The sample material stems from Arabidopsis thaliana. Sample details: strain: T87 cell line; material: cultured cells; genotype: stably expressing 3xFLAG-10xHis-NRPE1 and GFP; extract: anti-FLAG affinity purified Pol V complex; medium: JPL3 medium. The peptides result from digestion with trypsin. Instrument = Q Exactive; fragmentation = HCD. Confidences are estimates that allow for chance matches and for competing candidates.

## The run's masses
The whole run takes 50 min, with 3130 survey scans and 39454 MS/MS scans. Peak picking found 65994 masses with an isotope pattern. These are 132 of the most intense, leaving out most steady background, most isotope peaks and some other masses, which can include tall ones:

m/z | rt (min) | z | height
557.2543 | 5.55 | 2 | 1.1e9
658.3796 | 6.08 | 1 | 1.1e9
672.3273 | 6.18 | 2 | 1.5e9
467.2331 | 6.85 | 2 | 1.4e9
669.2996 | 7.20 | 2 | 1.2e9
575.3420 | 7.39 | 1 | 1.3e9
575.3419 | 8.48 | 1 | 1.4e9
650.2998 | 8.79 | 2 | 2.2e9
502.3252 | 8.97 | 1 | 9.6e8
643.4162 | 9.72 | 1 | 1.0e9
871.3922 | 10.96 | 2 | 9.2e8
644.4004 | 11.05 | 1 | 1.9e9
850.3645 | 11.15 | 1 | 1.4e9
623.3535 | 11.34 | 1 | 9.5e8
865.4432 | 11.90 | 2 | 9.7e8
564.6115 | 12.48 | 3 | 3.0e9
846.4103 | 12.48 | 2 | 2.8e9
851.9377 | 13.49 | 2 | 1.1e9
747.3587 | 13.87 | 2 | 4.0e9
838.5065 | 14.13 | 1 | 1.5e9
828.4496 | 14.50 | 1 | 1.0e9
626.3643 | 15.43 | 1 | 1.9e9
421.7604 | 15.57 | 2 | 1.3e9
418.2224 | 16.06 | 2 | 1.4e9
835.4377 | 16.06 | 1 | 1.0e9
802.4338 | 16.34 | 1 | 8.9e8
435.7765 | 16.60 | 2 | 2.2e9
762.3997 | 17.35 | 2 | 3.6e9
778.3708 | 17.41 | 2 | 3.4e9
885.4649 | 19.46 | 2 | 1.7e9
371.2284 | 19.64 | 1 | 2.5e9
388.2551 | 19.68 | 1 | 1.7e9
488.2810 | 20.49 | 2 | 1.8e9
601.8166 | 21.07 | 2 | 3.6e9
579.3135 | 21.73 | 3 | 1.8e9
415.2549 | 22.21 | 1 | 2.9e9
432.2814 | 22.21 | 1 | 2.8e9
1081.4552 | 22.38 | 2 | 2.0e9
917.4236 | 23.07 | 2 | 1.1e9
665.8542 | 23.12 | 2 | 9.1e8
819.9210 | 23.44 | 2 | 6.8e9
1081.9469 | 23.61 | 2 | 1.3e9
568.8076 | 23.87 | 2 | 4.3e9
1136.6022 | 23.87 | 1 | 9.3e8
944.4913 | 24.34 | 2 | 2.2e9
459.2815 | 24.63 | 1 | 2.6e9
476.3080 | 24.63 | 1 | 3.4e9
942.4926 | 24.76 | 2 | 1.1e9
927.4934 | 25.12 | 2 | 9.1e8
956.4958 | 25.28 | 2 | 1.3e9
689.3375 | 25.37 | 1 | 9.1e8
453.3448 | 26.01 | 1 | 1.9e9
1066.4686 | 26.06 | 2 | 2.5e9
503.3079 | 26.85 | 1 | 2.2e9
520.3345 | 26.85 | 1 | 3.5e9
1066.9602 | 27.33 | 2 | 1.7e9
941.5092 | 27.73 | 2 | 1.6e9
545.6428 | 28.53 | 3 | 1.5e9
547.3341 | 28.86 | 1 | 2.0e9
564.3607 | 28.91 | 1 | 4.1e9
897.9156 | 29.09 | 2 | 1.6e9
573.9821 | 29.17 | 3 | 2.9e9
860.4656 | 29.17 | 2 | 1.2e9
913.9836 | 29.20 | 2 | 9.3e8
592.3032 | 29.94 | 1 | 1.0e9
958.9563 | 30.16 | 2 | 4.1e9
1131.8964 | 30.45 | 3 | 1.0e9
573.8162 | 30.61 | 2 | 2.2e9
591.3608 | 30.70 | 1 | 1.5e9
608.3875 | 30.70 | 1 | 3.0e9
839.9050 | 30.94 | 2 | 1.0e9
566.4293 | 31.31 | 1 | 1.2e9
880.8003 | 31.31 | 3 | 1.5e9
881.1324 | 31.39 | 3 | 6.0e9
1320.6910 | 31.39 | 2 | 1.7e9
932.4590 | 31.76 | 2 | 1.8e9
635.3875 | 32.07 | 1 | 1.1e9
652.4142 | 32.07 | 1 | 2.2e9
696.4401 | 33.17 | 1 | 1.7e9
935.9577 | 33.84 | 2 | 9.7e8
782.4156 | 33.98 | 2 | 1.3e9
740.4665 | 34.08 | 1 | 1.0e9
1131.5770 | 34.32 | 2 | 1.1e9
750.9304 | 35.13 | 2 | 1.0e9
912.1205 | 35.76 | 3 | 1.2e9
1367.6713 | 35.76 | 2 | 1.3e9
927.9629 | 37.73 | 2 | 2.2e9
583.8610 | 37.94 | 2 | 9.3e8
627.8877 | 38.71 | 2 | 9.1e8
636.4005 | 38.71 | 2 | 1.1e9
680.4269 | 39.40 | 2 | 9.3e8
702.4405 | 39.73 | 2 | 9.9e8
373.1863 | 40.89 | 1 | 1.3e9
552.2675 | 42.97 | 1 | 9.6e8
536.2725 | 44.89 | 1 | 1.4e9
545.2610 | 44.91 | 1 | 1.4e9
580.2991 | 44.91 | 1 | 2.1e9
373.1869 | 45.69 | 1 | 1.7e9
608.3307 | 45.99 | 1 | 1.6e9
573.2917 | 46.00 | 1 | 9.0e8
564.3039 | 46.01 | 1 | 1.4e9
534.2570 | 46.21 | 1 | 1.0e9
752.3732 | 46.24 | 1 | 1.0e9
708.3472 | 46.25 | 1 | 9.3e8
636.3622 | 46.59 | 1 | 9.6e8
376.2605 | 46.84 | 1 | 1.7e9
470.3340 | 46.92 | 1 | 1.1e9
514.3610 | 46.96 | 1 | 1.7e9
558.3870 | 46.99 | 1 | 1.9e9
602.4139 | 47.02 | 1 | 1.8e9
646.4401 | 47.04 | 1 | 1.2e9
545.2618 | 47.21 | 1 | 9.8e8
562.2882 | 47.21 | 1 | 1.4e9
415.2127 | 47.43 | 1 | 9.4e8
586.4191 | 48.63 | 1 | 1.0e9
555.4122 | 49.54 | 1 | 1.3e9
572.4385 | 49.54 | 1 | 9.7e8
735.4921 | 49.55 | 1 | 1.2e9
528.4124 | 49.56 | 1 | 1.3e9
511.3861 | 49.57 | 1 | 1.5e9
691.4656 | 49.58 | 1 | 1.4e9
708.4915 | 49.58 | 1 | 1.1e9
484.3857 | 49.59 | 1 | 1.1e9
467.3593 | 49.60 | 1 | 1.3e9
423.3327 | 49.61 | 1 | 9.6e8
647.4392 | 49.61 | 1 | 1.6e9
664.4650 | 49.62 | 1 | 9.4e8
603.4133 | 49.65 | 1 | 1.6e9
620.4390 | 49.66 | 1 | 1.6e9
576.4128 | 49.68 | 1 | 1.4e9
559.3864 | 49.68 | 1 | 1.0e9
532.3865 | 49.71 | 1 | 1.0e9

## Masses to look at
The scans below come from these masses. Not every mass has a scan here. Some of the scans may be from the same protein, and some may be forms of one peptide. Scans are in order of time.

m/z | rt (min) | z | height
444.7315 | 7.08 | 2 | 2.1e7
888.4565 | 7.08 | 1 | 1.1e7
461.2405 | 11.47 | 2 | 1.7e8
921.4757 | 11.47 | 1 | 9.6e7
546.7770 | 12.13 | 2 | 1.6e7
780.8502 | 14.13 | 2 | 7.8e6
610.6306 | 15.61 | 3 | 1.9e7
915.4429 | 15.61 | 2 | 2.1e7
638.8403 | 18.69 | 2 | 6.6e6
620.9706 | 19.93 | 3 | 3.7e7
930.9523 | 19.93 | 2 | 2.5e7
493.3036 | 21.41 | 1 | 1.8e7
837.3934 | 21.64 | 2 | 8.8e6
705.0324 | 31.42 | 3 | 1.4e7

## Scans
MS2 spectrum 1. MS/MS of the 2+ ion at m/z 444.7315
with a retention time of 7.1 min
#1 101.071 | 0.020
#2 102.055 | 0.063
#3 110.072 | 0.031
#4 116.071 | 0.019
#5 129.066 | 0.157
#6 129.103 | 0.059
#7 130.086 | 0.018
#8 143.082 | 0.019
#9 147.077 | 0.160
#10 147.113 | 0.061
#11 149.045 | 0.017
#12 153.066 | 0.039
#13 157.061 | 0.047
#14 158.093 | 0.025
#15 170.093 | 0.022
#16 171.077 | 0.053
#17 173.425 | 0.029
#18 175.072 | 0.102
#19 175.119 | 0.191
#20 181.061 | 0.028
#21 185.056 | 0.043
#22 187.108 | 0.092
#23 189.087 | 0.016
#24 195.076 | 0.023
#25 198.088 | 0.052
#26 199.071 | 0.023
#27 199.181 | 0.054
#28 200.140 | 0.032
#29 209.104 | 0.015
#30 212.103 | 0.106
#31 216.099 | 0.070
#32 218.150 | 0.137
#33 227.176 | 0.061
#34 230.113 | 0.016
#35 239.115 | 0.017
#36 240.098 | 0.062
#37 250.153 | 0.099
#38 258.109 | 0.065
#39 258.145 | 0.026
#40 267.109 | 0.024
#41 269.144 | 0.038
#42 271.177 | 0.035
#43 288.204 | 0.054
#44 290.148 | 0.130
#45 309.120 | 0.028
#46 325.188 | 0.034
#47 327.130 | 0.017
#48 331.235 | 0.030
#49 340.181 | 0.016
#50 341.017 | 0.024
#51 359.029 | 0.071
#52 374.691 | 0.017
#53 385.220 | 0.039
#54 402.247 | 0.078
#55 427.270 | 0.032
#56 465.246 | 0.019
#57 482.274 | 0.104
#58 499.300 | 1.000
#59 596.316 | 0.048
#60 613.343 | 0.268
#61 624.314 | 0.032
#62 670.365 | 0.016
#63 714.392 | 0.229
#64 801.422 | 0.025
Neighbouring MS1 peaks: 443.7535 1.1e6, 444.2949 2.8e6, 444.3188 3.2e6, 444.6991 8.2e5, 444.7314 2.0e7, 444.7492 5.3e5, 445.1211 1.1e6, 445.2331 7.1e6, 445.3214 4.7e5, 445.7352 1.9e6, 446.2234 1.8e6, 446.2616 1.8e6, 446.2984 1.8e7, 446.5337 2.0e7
Rank 1: SSTNPNIR
P(correct): 99%
Annotated peaks:
147.077 → a2
157.061 → b2-H2O
158.093 → y1-NH3
171.077 → internal-ST-H2O
175.072 → b2
175.119 → y1
189.087 → internal-ST
198.088 → internal-TN-H2O
212.103 → internal-NP
216.099 → internal-TN
250.153 → y4^2
258.109 → b3-H2O
271.177 → y2-NH3
288.204 → y2
325.188 → internal-PNI
385.220 → y3-NH3
402.247 → y3
482.274 → y4-NH3
499.300 → y4
596.316 → y5-NH3
613.343 → y5
714.392 → y6
801.422 → y7

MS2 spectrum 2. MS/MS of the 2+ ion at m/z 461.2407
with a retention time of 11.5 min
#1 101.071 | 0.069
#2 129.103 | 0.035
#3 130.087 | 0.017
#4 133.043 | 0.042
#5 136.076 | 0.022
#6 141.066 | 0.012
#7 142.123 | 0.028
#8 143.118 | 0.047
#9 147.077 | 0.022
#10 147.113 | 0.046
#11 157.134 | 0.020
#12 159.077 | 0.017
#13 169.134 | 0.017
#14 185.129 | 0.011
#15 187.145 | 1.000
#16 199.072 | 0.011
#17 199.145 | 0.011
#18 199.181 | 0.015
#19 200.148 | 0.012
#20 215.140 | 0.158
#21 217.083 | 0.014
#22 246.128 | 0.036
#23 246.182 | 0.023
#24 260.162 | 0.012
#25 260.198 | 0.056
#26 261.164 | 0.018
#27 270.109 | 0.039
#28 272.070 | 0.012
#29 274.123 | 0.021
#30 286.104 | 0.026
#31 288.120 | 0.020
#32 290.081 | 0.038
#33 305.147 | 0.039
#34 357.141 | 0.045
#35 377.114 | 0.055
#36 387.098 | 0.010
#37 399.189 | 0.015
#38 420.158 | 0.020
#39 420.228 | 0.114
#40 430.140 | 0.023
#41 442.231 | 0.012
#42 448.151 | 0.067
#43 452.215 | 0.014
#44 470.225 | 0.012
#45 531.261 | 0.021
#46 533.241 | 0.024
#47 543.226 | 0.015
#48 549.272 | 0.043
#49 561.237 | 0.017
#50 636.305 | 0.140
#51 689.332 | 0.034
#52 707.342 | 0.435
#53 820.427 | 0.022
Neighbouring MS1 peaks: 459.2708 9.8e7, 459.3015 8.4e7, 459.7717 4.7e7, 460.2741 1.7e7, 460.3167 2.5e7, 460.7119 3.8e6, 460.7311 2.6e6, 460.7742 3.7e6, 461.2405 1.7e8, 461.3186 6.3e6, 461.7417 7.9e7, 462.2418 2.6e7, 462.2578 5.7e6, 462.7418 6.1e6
Rank 1: TLASEC(cam)LK
P(correct): 99%
Annotated peaks:
129.103 → y1-H2O
130.087 → y1-NH3
133.043 → imm(C(cam))
141.066 → internal-AS-H2O
147.113 → y1
157.134 → internal-LA-CO
159.077 → internal-AS
185.129 → internal-LA
187.145 → a2
199.072 → internal-SE-H2O
215.140 → b2
217.083 → internal-SE
246.128 → internal-C(cam)L-CO
260.198 → y2
270.109 → internal-ASE-H2O
272.070 → internal-EC(cam)-H2O
274.123 → internal-C(cam)L
288.120 → internal-ASE
290.081 → internal-EC(cam)
377.114 → internal-SEC(cam)
420.228 → y3
448.151 → internal-ASEC(cam)
531.261 → y4-H2O
549.272 → y4
636.305 → y5
689.332 → y6-H2O
707.342 → y6
820.427 → y7

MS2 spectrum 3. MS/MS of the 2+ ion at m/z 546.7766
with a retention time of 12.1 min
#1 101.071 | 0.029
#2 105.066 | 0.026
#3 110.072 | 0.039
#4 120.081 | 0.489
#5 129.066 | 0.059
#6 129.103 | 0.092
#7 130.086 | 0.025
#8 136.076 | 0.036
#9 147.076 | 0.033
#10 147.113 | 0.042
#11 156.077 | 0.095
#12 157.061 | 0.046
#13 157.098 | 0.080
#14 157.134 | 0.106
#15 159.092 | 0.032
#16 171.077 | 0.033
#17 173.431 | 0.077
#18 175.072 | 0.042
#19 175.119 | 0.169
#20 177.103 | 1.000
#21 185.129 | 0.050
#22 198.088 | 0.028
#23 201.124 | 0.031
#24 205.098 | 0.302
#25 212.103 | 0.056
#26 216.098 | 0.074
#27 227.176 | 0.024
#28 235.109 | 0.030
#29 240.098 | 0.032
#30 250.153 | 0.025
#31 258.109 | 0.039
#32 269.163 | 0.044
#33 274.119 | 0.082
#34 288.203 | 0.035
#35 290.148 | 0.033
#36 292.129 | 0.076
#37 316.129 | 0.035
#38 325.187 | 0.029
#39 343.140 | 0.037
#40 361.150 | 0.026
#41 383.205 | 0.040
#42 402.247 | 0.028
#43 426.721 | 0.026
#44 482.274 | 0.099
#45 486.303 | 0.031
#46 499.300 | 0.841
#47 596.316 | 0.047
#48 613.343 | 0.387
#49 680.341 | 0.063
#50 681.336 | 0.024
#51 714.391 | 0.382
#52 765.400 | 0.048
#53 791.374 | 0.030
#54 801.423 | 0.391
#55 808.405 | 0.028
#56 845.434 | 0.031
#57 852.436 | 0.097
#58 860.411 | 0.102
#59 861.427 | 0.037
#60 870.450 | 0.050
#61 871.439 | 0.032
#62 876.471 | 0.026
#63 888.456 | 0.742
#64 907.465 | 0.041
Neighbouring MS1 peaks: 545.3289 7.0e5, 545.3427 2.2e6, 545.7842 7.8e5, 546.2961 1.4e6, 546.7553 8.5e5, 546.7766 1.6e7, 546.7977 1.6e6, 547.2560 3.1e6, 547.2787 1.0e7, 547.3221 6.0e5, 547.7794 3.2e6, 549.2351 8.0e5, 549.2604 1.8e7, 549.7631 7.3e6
Compared with scan 1, this peptide measures about 204.09 Da heavier. Shared peaks include that scan's y1, y2, y3, y4, y5, y6 and y7.
Rank 1: GFSSTNPNIR
P(correct): 99%
Annotated peaks:
120.081 → imm(F)
147.076 → internal-SS-CO
157.061 → internal-SS-H2O
175.072 → internal-SS
175.119 → y1
177.103 → a2
198.088 → internal-TN-H2O
205.098 → b2
212.103 → internal-NP
216.098 → internal-TN
235.109 → internal-FS
274.119 → b3-H2O
288.203 → y2
292.129 → b3
325.187 → internal-PNI
361.150 → b4-H2O
402.247 → y3
482.274 → y4-NH3
499.300 → y4
596.316 → y5-NH3
613.343 → y5
714.391 → y6
801.423 → y7
870.450 → y8-H2O
888.456 → y8

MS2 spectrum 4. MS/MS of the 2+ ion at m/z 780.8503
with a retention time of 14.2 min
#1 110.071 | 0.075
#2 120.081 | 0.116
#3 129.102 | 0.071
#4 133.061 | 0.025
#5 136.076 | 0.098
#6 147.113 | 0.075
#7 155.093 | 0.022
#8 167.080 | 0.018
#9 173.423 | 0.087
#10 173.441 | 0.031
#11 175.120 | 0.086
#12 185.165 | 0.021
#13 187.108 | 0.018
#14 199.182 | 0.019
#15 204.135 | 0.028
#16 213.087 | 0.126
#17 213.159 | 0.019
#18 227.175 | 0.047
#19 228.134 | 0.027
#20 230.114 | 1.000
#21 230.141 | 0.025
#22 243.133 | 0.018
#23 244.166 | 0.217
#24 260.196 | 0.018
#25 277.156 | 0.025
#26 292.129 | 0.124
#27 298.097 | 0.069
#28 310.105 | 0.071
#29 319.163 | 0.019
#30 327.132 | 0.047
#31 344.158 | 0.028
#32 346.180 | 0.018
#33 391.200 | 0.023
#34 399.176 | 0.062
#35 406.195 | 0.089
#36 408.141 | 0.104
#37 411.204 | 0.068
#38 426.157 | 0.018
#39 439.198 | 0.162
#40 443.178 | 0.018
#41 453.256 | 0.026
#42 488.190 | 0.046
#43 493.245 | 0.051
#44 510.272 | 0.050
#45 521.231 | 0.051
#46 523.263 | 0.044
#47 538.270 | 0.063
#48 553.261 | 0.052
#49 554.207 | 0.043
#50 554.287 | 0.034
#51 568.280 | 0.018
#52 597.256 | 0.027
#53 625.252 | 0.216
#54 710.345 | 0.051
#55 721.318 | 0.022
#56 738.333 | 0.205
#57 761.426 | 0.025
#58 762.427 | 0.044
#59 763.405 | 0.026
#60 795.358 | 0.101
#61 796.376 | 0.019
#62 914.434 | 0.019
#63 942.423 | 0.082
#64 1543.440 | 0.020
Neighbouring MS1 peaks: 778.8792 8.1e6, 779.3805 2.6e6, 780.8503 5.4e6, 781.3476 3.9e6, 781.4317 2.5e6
Rank 1: HC(cam)QQAIGFSSTNPN
P(correct): 99%
Annotated peaks:
110.071 → imm(H)
120.081 → imm(F)
133.061 → y1
213.087 → y2-NH3
230.114 → y2
292.129 → internal-GFS
298.097 → b2
327.132 → y3-NH3
344.158 → y3
408.141 → b3-H2O
426.157 → b3
488.190 → internal-C(cam)QQA
597.256 → a5
625.252 → b5
710.345 → a6
738.333 → b6
795.358 → b7
914.434 → a8
942.423 → b8

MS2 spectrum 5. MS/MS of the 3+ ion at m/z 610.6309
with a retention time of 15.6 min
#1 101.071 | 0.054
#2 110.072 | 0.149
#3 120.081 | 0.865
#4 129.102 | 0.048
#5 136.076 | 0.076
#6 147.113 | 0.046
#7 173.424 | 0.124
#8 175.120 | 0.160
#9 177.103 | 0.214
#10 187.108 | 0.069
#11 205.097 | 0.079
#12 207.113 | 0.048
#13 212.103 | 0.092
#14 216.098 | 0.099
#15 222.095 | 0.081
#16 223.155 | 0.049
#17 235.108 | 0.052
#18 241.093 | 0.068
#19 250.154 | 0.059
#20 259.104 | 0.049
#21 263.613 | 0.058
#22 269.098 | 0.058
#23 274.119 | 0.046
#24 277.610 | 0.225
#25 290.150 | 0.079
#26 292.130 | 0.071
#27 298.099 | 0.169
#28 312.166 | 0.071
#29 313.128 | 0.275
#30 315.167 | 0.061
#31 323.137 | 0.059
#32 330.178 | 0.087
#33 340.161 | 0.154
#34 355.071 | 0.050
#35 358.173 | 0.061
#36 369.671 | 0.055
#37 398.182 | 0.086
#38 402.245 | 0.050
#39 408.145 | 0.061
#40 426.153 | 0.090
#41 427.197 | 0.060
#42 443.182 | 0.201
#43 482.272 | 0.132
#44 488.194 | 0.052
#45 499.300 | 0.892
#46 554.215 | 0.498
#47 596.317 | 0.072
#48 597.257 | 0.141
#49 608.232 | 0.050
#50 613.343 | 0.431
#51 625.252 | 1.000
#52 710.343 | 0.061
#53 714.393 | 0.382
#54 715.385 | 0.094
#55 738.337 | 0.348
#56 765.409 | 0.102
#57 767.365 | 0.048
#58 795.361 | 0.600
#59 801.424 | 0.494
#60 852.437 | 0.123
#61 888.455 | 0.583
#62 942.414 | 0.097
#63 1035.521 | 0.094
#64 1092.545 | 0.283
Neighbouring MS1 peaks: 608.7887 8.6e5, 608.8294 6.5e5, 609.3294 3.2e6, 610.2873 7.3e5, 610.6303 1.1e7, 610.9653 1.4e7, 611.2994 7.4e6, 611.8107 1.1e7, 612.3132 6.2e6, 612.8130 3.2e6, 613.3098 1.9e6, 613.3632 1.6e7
Against scan 4, the neutral mass is about 269.18 Da heavier. Shared peaks include that scan's b2, b3, b5, b6 and b7. Moved by the same mass: scan 4's y1 to 402.245 (y3 here), y2 to 499.300 (y4 here), y3 to 613.343 (y5 here).
Rank 1: HC(cam)QQAIGFSSTNPNIR
P(correct): 99%
Annotated peaks:
101.071 → imm(Q)
110.072 → imm(H)
120.081 → imm(F)
175.120 → y1
177.103 → internal-GF-CO
205.097 → internal-GF
207.113 → internal-FS-CO
212.103 → internal-NP
216.098 → internal-TN
235.108 → internal-FS
250.154 → y4^2
269.098 → b4-NH3^2
274.119 → internal-GFS-H2O
277.610 → b4^2
292.130 → internal-GFS
298.099 → b2
313.128 → b5^2
369.671 → b6^2
398.182 → b7^2
402.245 → y3
408.145 → b3-H2O
426.153 → b3
427.197 → internal-TNPN
482.272 → y4-NH3
488.194 → internal-C(cam)QQA
499.300 → y4
554.215 → b4
596.317 → y5-NH3
597.257 → a5
608.232 → b5-NH3
613.343 → y5
625.252 → b5
710.343 → a6
714.393 → y6
738.337 → b6
767.365 → a7
795.361 → b7
801.424 → y7
888.455 → y8
1035.521 → y9
1092.545 → y10

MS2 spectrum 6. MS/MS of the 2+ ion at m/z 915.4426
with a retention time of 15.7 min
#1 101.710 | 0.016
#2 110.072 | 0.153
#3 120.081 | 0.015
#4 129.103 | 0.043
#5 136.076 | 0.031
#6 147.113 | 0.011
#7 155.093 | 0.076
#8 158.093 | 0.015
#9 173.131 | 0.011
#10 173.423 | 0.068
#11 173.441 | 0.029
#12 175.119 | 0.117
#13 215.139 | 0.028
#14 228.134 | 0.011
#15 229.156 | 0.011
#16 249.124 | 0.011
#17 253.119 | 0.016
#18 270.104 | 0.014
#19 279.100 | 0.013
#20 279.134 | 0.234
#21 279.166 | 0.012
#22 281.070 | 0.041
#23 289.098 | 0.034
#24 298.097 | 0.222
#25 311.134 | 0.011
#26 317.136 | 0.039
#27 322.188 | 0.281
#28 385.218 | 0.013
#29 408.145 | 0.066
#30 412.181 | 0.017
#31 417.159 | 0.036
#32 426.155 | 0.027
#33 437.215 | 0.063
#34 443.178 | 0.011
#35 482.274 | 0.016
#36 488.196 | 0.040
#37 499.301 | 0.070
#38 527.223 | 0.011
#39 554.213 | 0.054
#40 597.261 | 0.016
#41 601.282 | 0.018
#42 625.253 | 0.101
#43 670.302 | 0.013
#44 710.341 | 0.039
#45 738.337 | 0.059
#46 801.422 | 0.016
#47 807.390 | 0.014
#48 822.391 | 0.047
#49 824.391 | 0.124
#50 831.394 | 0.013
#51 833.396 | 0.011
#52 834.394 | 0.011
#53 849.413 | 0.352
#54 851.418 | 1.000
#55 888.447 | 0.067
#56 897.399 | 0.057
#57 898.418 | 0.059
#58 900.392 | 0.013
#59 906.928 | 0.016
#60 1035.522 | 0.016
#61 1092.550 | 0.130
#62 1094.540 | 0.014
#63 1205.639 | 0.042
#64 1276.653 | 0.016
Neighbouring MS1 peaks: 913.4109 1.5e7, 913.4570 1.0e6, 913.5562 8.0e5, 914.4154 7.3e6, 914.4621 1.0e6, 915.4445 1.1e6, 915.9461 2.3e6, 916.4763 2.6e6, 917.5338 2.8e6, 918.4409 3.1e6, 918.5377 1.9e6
The same neutral mass as scan 5, at another charge and at about the same time. The peaks in common include scan 5's b5, b6, y1, y4, y7, y8, y9 and y10.
Rank 1: HC(cam)QQAIGFSSTNPNIR
P(correct): 99%
Annotated peaks:
110.072 → imm(H)
120.081 → imm(F)
158.093 → y1-NH3
175.119 → y1
270.104 → a2
298.097 → b2
385.218 → y3-NH3
408.145 → b3-H2O
417.159 → internal-C(cam)QQ
426.155 → b3
482.274 → y4-NH3
488.196 → internal-C(cam)QQA
499.301 → y4
554.213 → b4
597.261 → a5
625.253 → b5
710.341 → a6
738.337 → b6
801.422 → y7
888.447 → y8
906.928 → parent-NH3^2
1035.522 → y9
1092.550 → y10
1205.639 → y11
1276.653 → y12

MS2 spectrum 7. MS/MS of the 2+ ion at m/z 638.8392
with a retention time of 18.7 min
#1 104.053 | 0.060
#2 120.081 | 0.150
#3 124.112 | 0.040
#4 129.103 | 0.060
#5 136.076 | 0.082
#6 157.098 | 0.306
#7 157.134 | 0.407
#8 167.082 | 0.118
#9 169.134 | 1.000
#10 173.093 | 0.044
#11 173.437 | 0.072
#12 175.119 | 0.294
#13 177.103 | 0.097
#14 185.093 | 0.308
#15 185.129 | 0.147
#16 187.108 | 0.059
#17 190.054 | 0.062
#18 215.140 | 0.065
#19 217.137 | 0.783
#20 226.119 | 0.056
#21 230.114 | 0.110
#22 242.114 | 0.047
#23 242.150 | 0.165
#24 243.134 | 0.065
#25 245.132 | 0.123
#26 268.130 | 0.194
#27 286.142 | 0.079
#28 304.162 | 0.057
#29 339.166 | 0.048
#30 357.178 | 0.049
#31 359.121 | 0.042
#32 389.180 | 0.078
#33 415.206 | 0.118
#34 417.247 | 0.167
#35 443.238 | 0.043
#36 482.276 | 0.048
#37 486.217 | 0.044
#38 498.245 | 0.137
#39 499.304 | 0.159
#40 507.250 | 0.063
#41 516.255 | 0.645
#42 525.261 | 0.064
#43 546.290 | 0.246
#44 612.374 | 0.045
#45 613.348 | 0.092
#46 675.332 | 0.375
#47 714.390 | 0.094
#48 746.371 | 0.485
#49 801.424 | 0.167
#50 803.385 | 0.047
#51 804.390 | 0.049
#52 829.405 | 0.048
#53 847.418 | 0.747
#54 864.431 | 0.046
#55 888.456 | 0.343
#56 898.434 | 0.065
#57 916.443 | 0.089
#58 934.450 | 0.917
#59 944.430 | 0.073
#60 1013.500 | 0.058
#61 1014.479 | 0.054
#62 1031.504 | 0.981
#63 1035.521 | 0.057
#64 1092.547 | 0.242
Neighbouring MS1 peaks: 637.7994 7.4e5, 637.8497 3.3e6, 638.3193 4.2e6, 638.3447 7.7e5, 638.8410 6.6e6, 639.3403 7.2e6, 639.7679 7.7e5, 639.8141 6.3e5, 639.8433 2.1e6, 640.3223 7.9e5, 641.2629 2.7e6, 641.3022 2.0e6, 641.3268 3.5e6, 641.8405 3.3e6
Compared with scan 3, this peptide measures about 184.13 Da heavier. Shared peaks include scan 3's y1, y4, y5, y6, y7 and y8.
Rank 1: AIGFSSTNPNIR
P(correct): 99%
Annotated peaks:
120.081 → imm(F)
157.134 → a2
175.119 → y1
185.129 → b2
242.150 → b3
482.276 → y4-NH3
499.304 → y4
613.348 → y5
714.390 → y6
801.424 → y7
888.456 → y8
1035.521 → y9
1092.547 → y10

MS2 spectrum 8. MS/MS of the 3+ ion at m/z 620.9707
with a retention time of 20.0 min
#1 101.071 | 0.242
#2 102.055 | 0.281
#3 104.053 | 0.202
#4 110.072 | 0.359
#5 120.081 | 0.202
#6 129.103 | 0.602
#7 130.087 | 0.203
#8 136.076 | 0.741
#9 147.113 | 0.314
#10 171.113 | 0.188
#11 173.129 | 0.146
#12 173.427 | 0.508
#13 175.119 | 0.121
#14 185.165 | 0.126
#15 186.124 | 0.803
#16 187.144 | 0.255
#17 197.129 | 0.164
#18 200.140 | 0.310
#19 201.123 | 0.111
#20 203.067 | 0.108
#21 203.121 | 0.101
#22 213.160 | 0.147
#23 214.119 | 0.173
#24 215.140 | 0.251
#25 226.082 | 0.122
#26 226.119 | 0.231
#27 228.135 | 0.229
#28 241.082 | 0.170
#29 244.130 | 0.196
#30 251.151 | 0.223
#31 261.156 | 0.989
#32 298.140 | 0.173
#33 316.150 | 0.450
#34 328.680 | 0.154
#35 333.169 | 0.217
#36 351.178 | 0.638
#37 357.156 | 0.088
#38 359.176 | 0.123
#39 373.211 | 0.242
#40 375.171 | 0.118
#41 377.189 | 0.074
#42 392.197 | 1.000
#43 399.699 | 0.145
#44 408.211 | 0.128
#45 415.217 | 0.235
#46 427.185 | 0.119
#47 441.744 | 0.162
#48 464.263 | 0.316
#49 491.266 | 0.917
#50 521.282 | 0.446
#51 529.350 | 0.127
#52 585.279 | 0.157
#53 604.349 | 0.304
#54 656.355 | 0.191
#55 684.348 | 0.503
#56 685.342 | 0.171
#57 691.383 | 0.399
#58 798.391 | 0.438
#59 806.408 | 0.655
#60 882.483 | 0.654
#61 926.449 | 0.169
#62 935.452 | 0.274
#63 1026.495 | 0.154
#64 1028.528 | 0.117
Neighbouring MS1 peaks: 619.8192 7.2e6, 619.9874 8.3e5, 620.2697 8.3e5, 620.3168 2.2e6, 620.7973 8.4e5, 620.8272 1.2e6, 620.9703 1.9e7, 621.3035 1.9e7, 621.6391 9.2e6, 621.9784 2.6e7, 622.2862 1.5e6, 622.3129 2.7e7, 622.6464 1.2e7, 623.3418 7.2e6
Rank 1: NVHLGYNQEDSIVMNK
P(correct): 99%
Annotated peaks:
101.071 → imm(Q)
102.055 → imm(E)
104.053 → imm(M)
110.072 → imm(H)
129.103 → y1-H2O
130.087 → y1-NH3
136.076 → imm(Y)
147.113 → y1
171.113 → internal-LG
173.129 → internal-SI-CO
185.165 → internal-IV-CO
186.124 → a2
201.123 → internal-SI
203.067 → internal-DS
213.160 → internal-IV
214.119 → b2
244.130 → y2-NH3
251.151 → internal-HL
261.156 → y2
298.140 → internal-DSI-H2O
316.150 → internal-DSI
333.169 → b3-H2O
351.178 → b3
375.171 → y3-NH3
392.197 → y3
399.699 → b7^2
415.217 → internal-DSIV
464.263 → b4
491.266 → y4
521.282 → b5
604.349 → y5
656.355 → a6
684.348 → b6
691.383 → y6
798.391 → b7
806.408 → y7
926.449 → b8
935.452 → y8

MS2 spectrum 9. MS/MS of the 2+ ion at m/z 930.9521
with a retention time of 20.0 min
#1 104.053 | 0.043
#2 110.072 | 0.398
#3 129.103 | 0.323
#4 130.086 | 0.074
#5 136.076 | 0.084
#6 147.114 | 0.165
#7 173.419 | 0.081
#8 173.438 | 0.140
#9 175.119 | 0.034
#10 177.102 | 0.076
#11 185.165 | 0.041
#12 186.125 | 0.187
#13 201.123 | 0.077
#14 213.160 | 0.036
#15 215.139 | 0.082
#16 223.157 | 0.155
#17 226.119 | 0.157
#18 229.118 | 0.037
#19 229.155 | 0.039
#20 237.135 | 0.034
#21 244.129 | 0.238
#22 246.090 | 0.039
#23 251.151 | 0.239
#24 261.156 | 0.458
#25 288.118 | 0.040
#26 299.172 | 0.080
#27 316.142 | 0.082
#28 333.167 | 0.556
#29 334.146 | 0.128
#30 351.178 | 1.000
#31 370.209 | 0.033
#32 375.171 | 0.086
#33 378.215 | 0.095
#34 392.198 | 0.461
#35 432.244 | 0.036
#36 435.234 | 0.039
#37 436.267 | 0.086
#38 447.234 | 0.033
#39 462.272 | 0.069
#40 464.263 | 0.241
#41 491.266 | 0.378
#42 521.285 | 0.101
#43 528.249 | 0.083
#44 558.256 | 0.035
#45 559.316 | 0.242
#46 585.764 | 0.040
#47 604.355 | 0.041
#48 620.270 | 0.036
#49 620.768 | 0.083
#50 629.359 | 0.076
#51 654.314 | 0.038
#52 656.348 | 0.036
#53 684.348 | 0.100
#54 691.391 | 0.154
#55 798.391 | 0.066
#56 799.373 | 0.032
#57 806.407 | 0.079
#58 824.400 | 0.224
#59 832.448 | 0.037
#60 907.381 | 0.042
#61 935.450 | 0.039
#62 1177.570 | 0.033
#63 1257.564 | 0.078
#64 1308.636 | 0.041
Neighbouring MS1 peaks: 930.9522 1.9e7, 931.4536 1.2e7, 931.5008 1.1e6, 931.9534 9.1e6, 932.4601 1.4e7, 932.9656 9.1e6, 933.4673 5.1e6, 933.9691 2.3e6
Same neutral mass as scan 8, in a different charge state and at about the same time. The peaks in common include that scan's y1, y2, y3, y4, y5, y6, y7 and y8.
Rank 1: NVHLGYNQEDSIVMNK
P(correct): 99%
Annotated peaks:
104.053 → imm(M)
110.072 → imm(H)
129.103 → y1-H2O
130.086 → y1-NH3
136.076 → imm(Y)
147.114 → y1
185.165 → internal-IV-CO
186.125 → a2
201.123 → internal-SI
213.160 → internal-IV
223.157 → internal-HL-CO
237.135 → internal-VH
244.129 → y2-NH3
246.090 → internal-MN
251.151 → internal-HL
261.156 → y2
333.167 → b3-H2O
351.178 → b3
375.171 → y3-NH3
392.198 → y3
436.267 → a4
447.234 → b4-NH3
464.263 → b4
491.266 → y4
521.285 → b5
528.249 → b9^2
585.764 → b10^2
604.355 → y5
620.270 → b11-H2O^2
620.768 → b11-NH3^2
684.348 → b6
691.391 → y6
798.391 → b7
806.407 → y7
824.400 → y14^2
935.450 → y8
1177.570 → y10
1257.564 → b11

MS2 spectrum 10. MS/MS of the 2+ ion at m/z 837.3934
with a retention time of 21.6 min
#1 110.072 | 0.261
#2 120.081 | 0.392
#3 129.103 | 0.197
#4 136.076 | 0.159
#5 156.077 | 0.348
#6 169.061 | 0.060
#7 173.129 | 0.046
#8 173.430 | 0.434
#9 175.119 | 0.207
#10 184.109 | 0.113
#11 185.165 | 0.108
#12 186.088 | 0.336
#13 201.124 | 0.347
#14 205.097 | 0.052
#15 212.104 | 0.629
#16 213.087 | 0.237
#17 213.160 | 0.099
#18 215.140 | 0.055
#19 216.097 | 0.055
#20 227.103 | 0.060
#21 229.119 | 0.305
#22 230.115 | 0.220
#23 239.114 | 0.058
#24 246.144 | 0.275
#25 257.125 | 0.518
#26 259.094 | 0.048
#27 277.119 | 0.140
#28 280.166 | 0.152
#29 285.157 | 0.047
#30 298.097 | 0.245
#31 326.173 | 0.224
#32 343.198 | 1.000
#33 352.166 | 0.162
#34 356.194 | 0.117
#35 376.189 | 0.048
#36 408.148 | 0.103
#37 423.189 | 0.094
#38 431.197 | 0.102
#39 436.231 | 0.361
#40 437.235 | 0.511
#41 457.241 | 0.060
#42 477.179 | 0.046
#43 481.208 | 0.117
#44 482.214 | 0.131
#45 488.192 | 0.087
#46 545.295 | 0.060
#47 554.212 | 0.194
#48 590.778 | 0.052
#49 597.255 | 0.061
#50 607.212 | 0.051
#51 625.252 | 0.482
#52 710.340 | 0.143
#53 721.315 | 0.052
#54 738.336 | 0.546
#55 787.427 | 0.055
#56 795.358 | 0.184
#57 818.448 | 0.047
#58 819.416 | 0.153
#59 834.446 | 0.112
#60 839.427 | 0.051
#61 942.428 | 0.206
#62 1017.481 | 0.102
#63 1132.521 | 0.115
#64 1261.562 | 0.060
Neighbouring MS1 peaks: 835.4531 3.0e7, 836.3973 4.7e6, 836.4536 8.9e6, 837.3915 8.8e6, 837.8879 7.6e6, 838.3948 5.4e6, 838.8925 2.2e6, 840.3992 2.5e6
Relative to scan 4, the neutral mass is about 113.09 Da heavier. Recurring here: scan 4's b2, b5, b6, b7 and b8. Moved by the same mass: that scan's y1 to 246.144 (y2 here), y2 to 343.198 (y3 here), y3 to 457.241 (y4 here).
Rank 1: HC(cam)QQAIGFSSTNPNI
P(correct): 99%
Annotated peaks:
110.072 → imm(H)
120.081 → imm(F)
229.119 → y2-NH3
246.144 → y2
298.097 → b2
326.173 → y3-NH3
343.198 → y3
408.148 → b3-H2O
423.189 → internal-FSST
457.241 → y4
488.192 → internal-C(cam)QQA
554.212 → b4
597.255 → a5
625.252 → b5
710.340 → a6
721.315 → b6-NH3
738.336 → b6
795.358 → b7
942.428 → b8

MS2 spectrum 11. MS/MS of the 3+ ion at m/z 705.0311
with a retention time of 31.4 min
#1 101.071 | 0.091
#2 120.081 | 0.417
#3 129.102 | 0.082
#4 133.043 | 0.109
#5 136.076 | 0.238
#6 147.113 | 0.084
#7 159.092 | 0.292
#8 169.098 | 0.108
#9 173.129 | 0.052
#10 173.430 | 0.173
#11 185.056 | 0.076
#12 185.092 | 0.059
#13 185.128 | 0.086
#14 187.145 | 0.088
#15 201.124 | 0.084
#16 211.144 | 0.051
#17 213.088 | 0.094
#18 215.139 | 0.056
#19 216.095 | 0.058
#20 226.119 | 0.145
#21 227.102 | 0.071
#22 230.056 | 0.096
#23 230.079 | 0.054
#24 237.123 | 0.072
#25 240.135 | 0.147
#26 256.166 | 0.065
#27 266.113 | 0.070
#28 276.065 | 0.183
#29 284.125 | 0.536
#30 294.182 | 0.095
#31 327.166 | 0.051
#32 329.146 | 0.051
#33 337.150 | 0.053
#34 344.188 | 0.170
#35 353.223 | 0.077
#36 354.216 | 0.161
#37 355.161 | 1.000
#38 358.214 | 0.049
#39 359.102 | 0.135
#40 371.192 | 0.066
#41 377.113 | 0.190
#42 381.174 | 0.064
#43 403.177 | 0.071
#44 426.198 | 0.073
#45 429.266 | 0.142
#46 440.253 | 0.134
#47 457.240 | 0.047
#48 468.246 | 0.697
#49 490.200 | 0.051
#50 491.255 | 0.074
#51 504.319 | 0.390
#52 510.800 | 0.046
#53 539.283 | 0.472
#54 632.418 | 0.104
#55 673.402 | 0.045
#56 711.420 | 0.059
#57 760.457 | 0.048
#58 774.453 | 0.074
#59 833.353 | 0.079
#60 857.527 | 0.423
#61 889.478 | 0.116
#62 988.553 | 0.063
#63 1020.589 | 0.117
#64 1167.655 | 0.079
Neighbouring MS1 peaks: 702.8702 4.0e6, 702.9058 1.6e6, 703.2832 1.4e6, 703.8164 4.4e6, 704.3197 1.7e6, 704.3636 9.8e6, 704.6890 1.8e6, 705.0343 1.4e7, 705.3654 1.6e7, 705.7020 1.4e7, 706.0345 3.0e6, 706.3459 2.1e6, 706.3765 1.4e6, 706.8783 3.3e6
Rank 1: C(cam)DTLSQQLFYPQKPLFK
P(correct): 99%
Annotated peaks:
101.071 → imm(Q)
120.081 → imm(F)
129.102 → y1-H2O
133.043 → a1
136.076 → imm(Y)
147.113 → y1
276.065 → b2
294.182 → y2
354.216 → internal-PQK
358.214 → internal-PLF
359.102 → b3-H2O
377.113 → b3
429.266 → y7^2
457.240 → internal-LSQQ
490.200 → b4
504.319 → y4
510.800 → y8^2
632.418 → y5
711.420 → internal-PQKPLF
833.353 → b7
857.527 → y7
1020.589 → y8
1167.655 → y9

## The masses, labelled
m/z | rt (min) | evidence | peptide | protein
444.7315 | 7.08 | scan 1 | SSTNPNIR | NRPD2 (or a close relative)
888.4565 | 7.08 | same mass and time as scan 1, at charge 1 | SSTNPNIR | NRPD2 (or a close relative)
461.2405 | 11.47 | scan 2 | TLASEC(cam)LK | NRPD2
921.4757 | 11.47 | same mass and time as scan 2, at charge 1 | TLASEC(cam)LK | NRPD2
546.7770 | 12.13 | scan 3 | GFSSTNPNIR | NRPD2 (or a close relative)
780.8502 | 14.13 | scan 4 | HC(cam)QQAIGFSSTNPN | NRPD2 (or a close relative)
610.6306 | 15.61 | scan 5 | HC(cam)QQAIGFSSTNPNIR | NRPD2 (or a close relative)
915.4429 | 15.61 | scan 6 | HC(cam)QQAIGFSSTNPNIR | NRPD2 (or a close relative)
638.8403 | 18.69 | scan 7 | AIGFSSTNPNIR | NRPD2 (or a close relative)
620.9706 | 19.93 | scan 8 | NVHLGYNQEDSIVMNK | NRPD2 (or a close relative)
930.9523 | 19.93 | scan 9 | NVHLGYNQEDSIVMNK | NRPD2 (or a close relative)
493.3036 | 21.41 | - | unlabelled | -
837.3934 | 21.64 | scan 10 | HC(cam)QQAIGFSSTNPNI | NRPD2 (or a close relative)
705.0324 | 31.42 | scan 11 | C(cam)DTLSQQLFYPQKPLFK | NRPD2 (or a close relative)

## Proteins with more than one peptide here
- Scans 1, 2, 3, 4, 5, 6, 7, 8, 9, 10 and 11: 9 peptides of DNA-directed RNA polymerases IV and V subunit 2 (NRPD2, Q9LK40). These scans cover residues 722-762 and 777-792 of its 1172 residues. 8 of the peptides could also come from a close relative.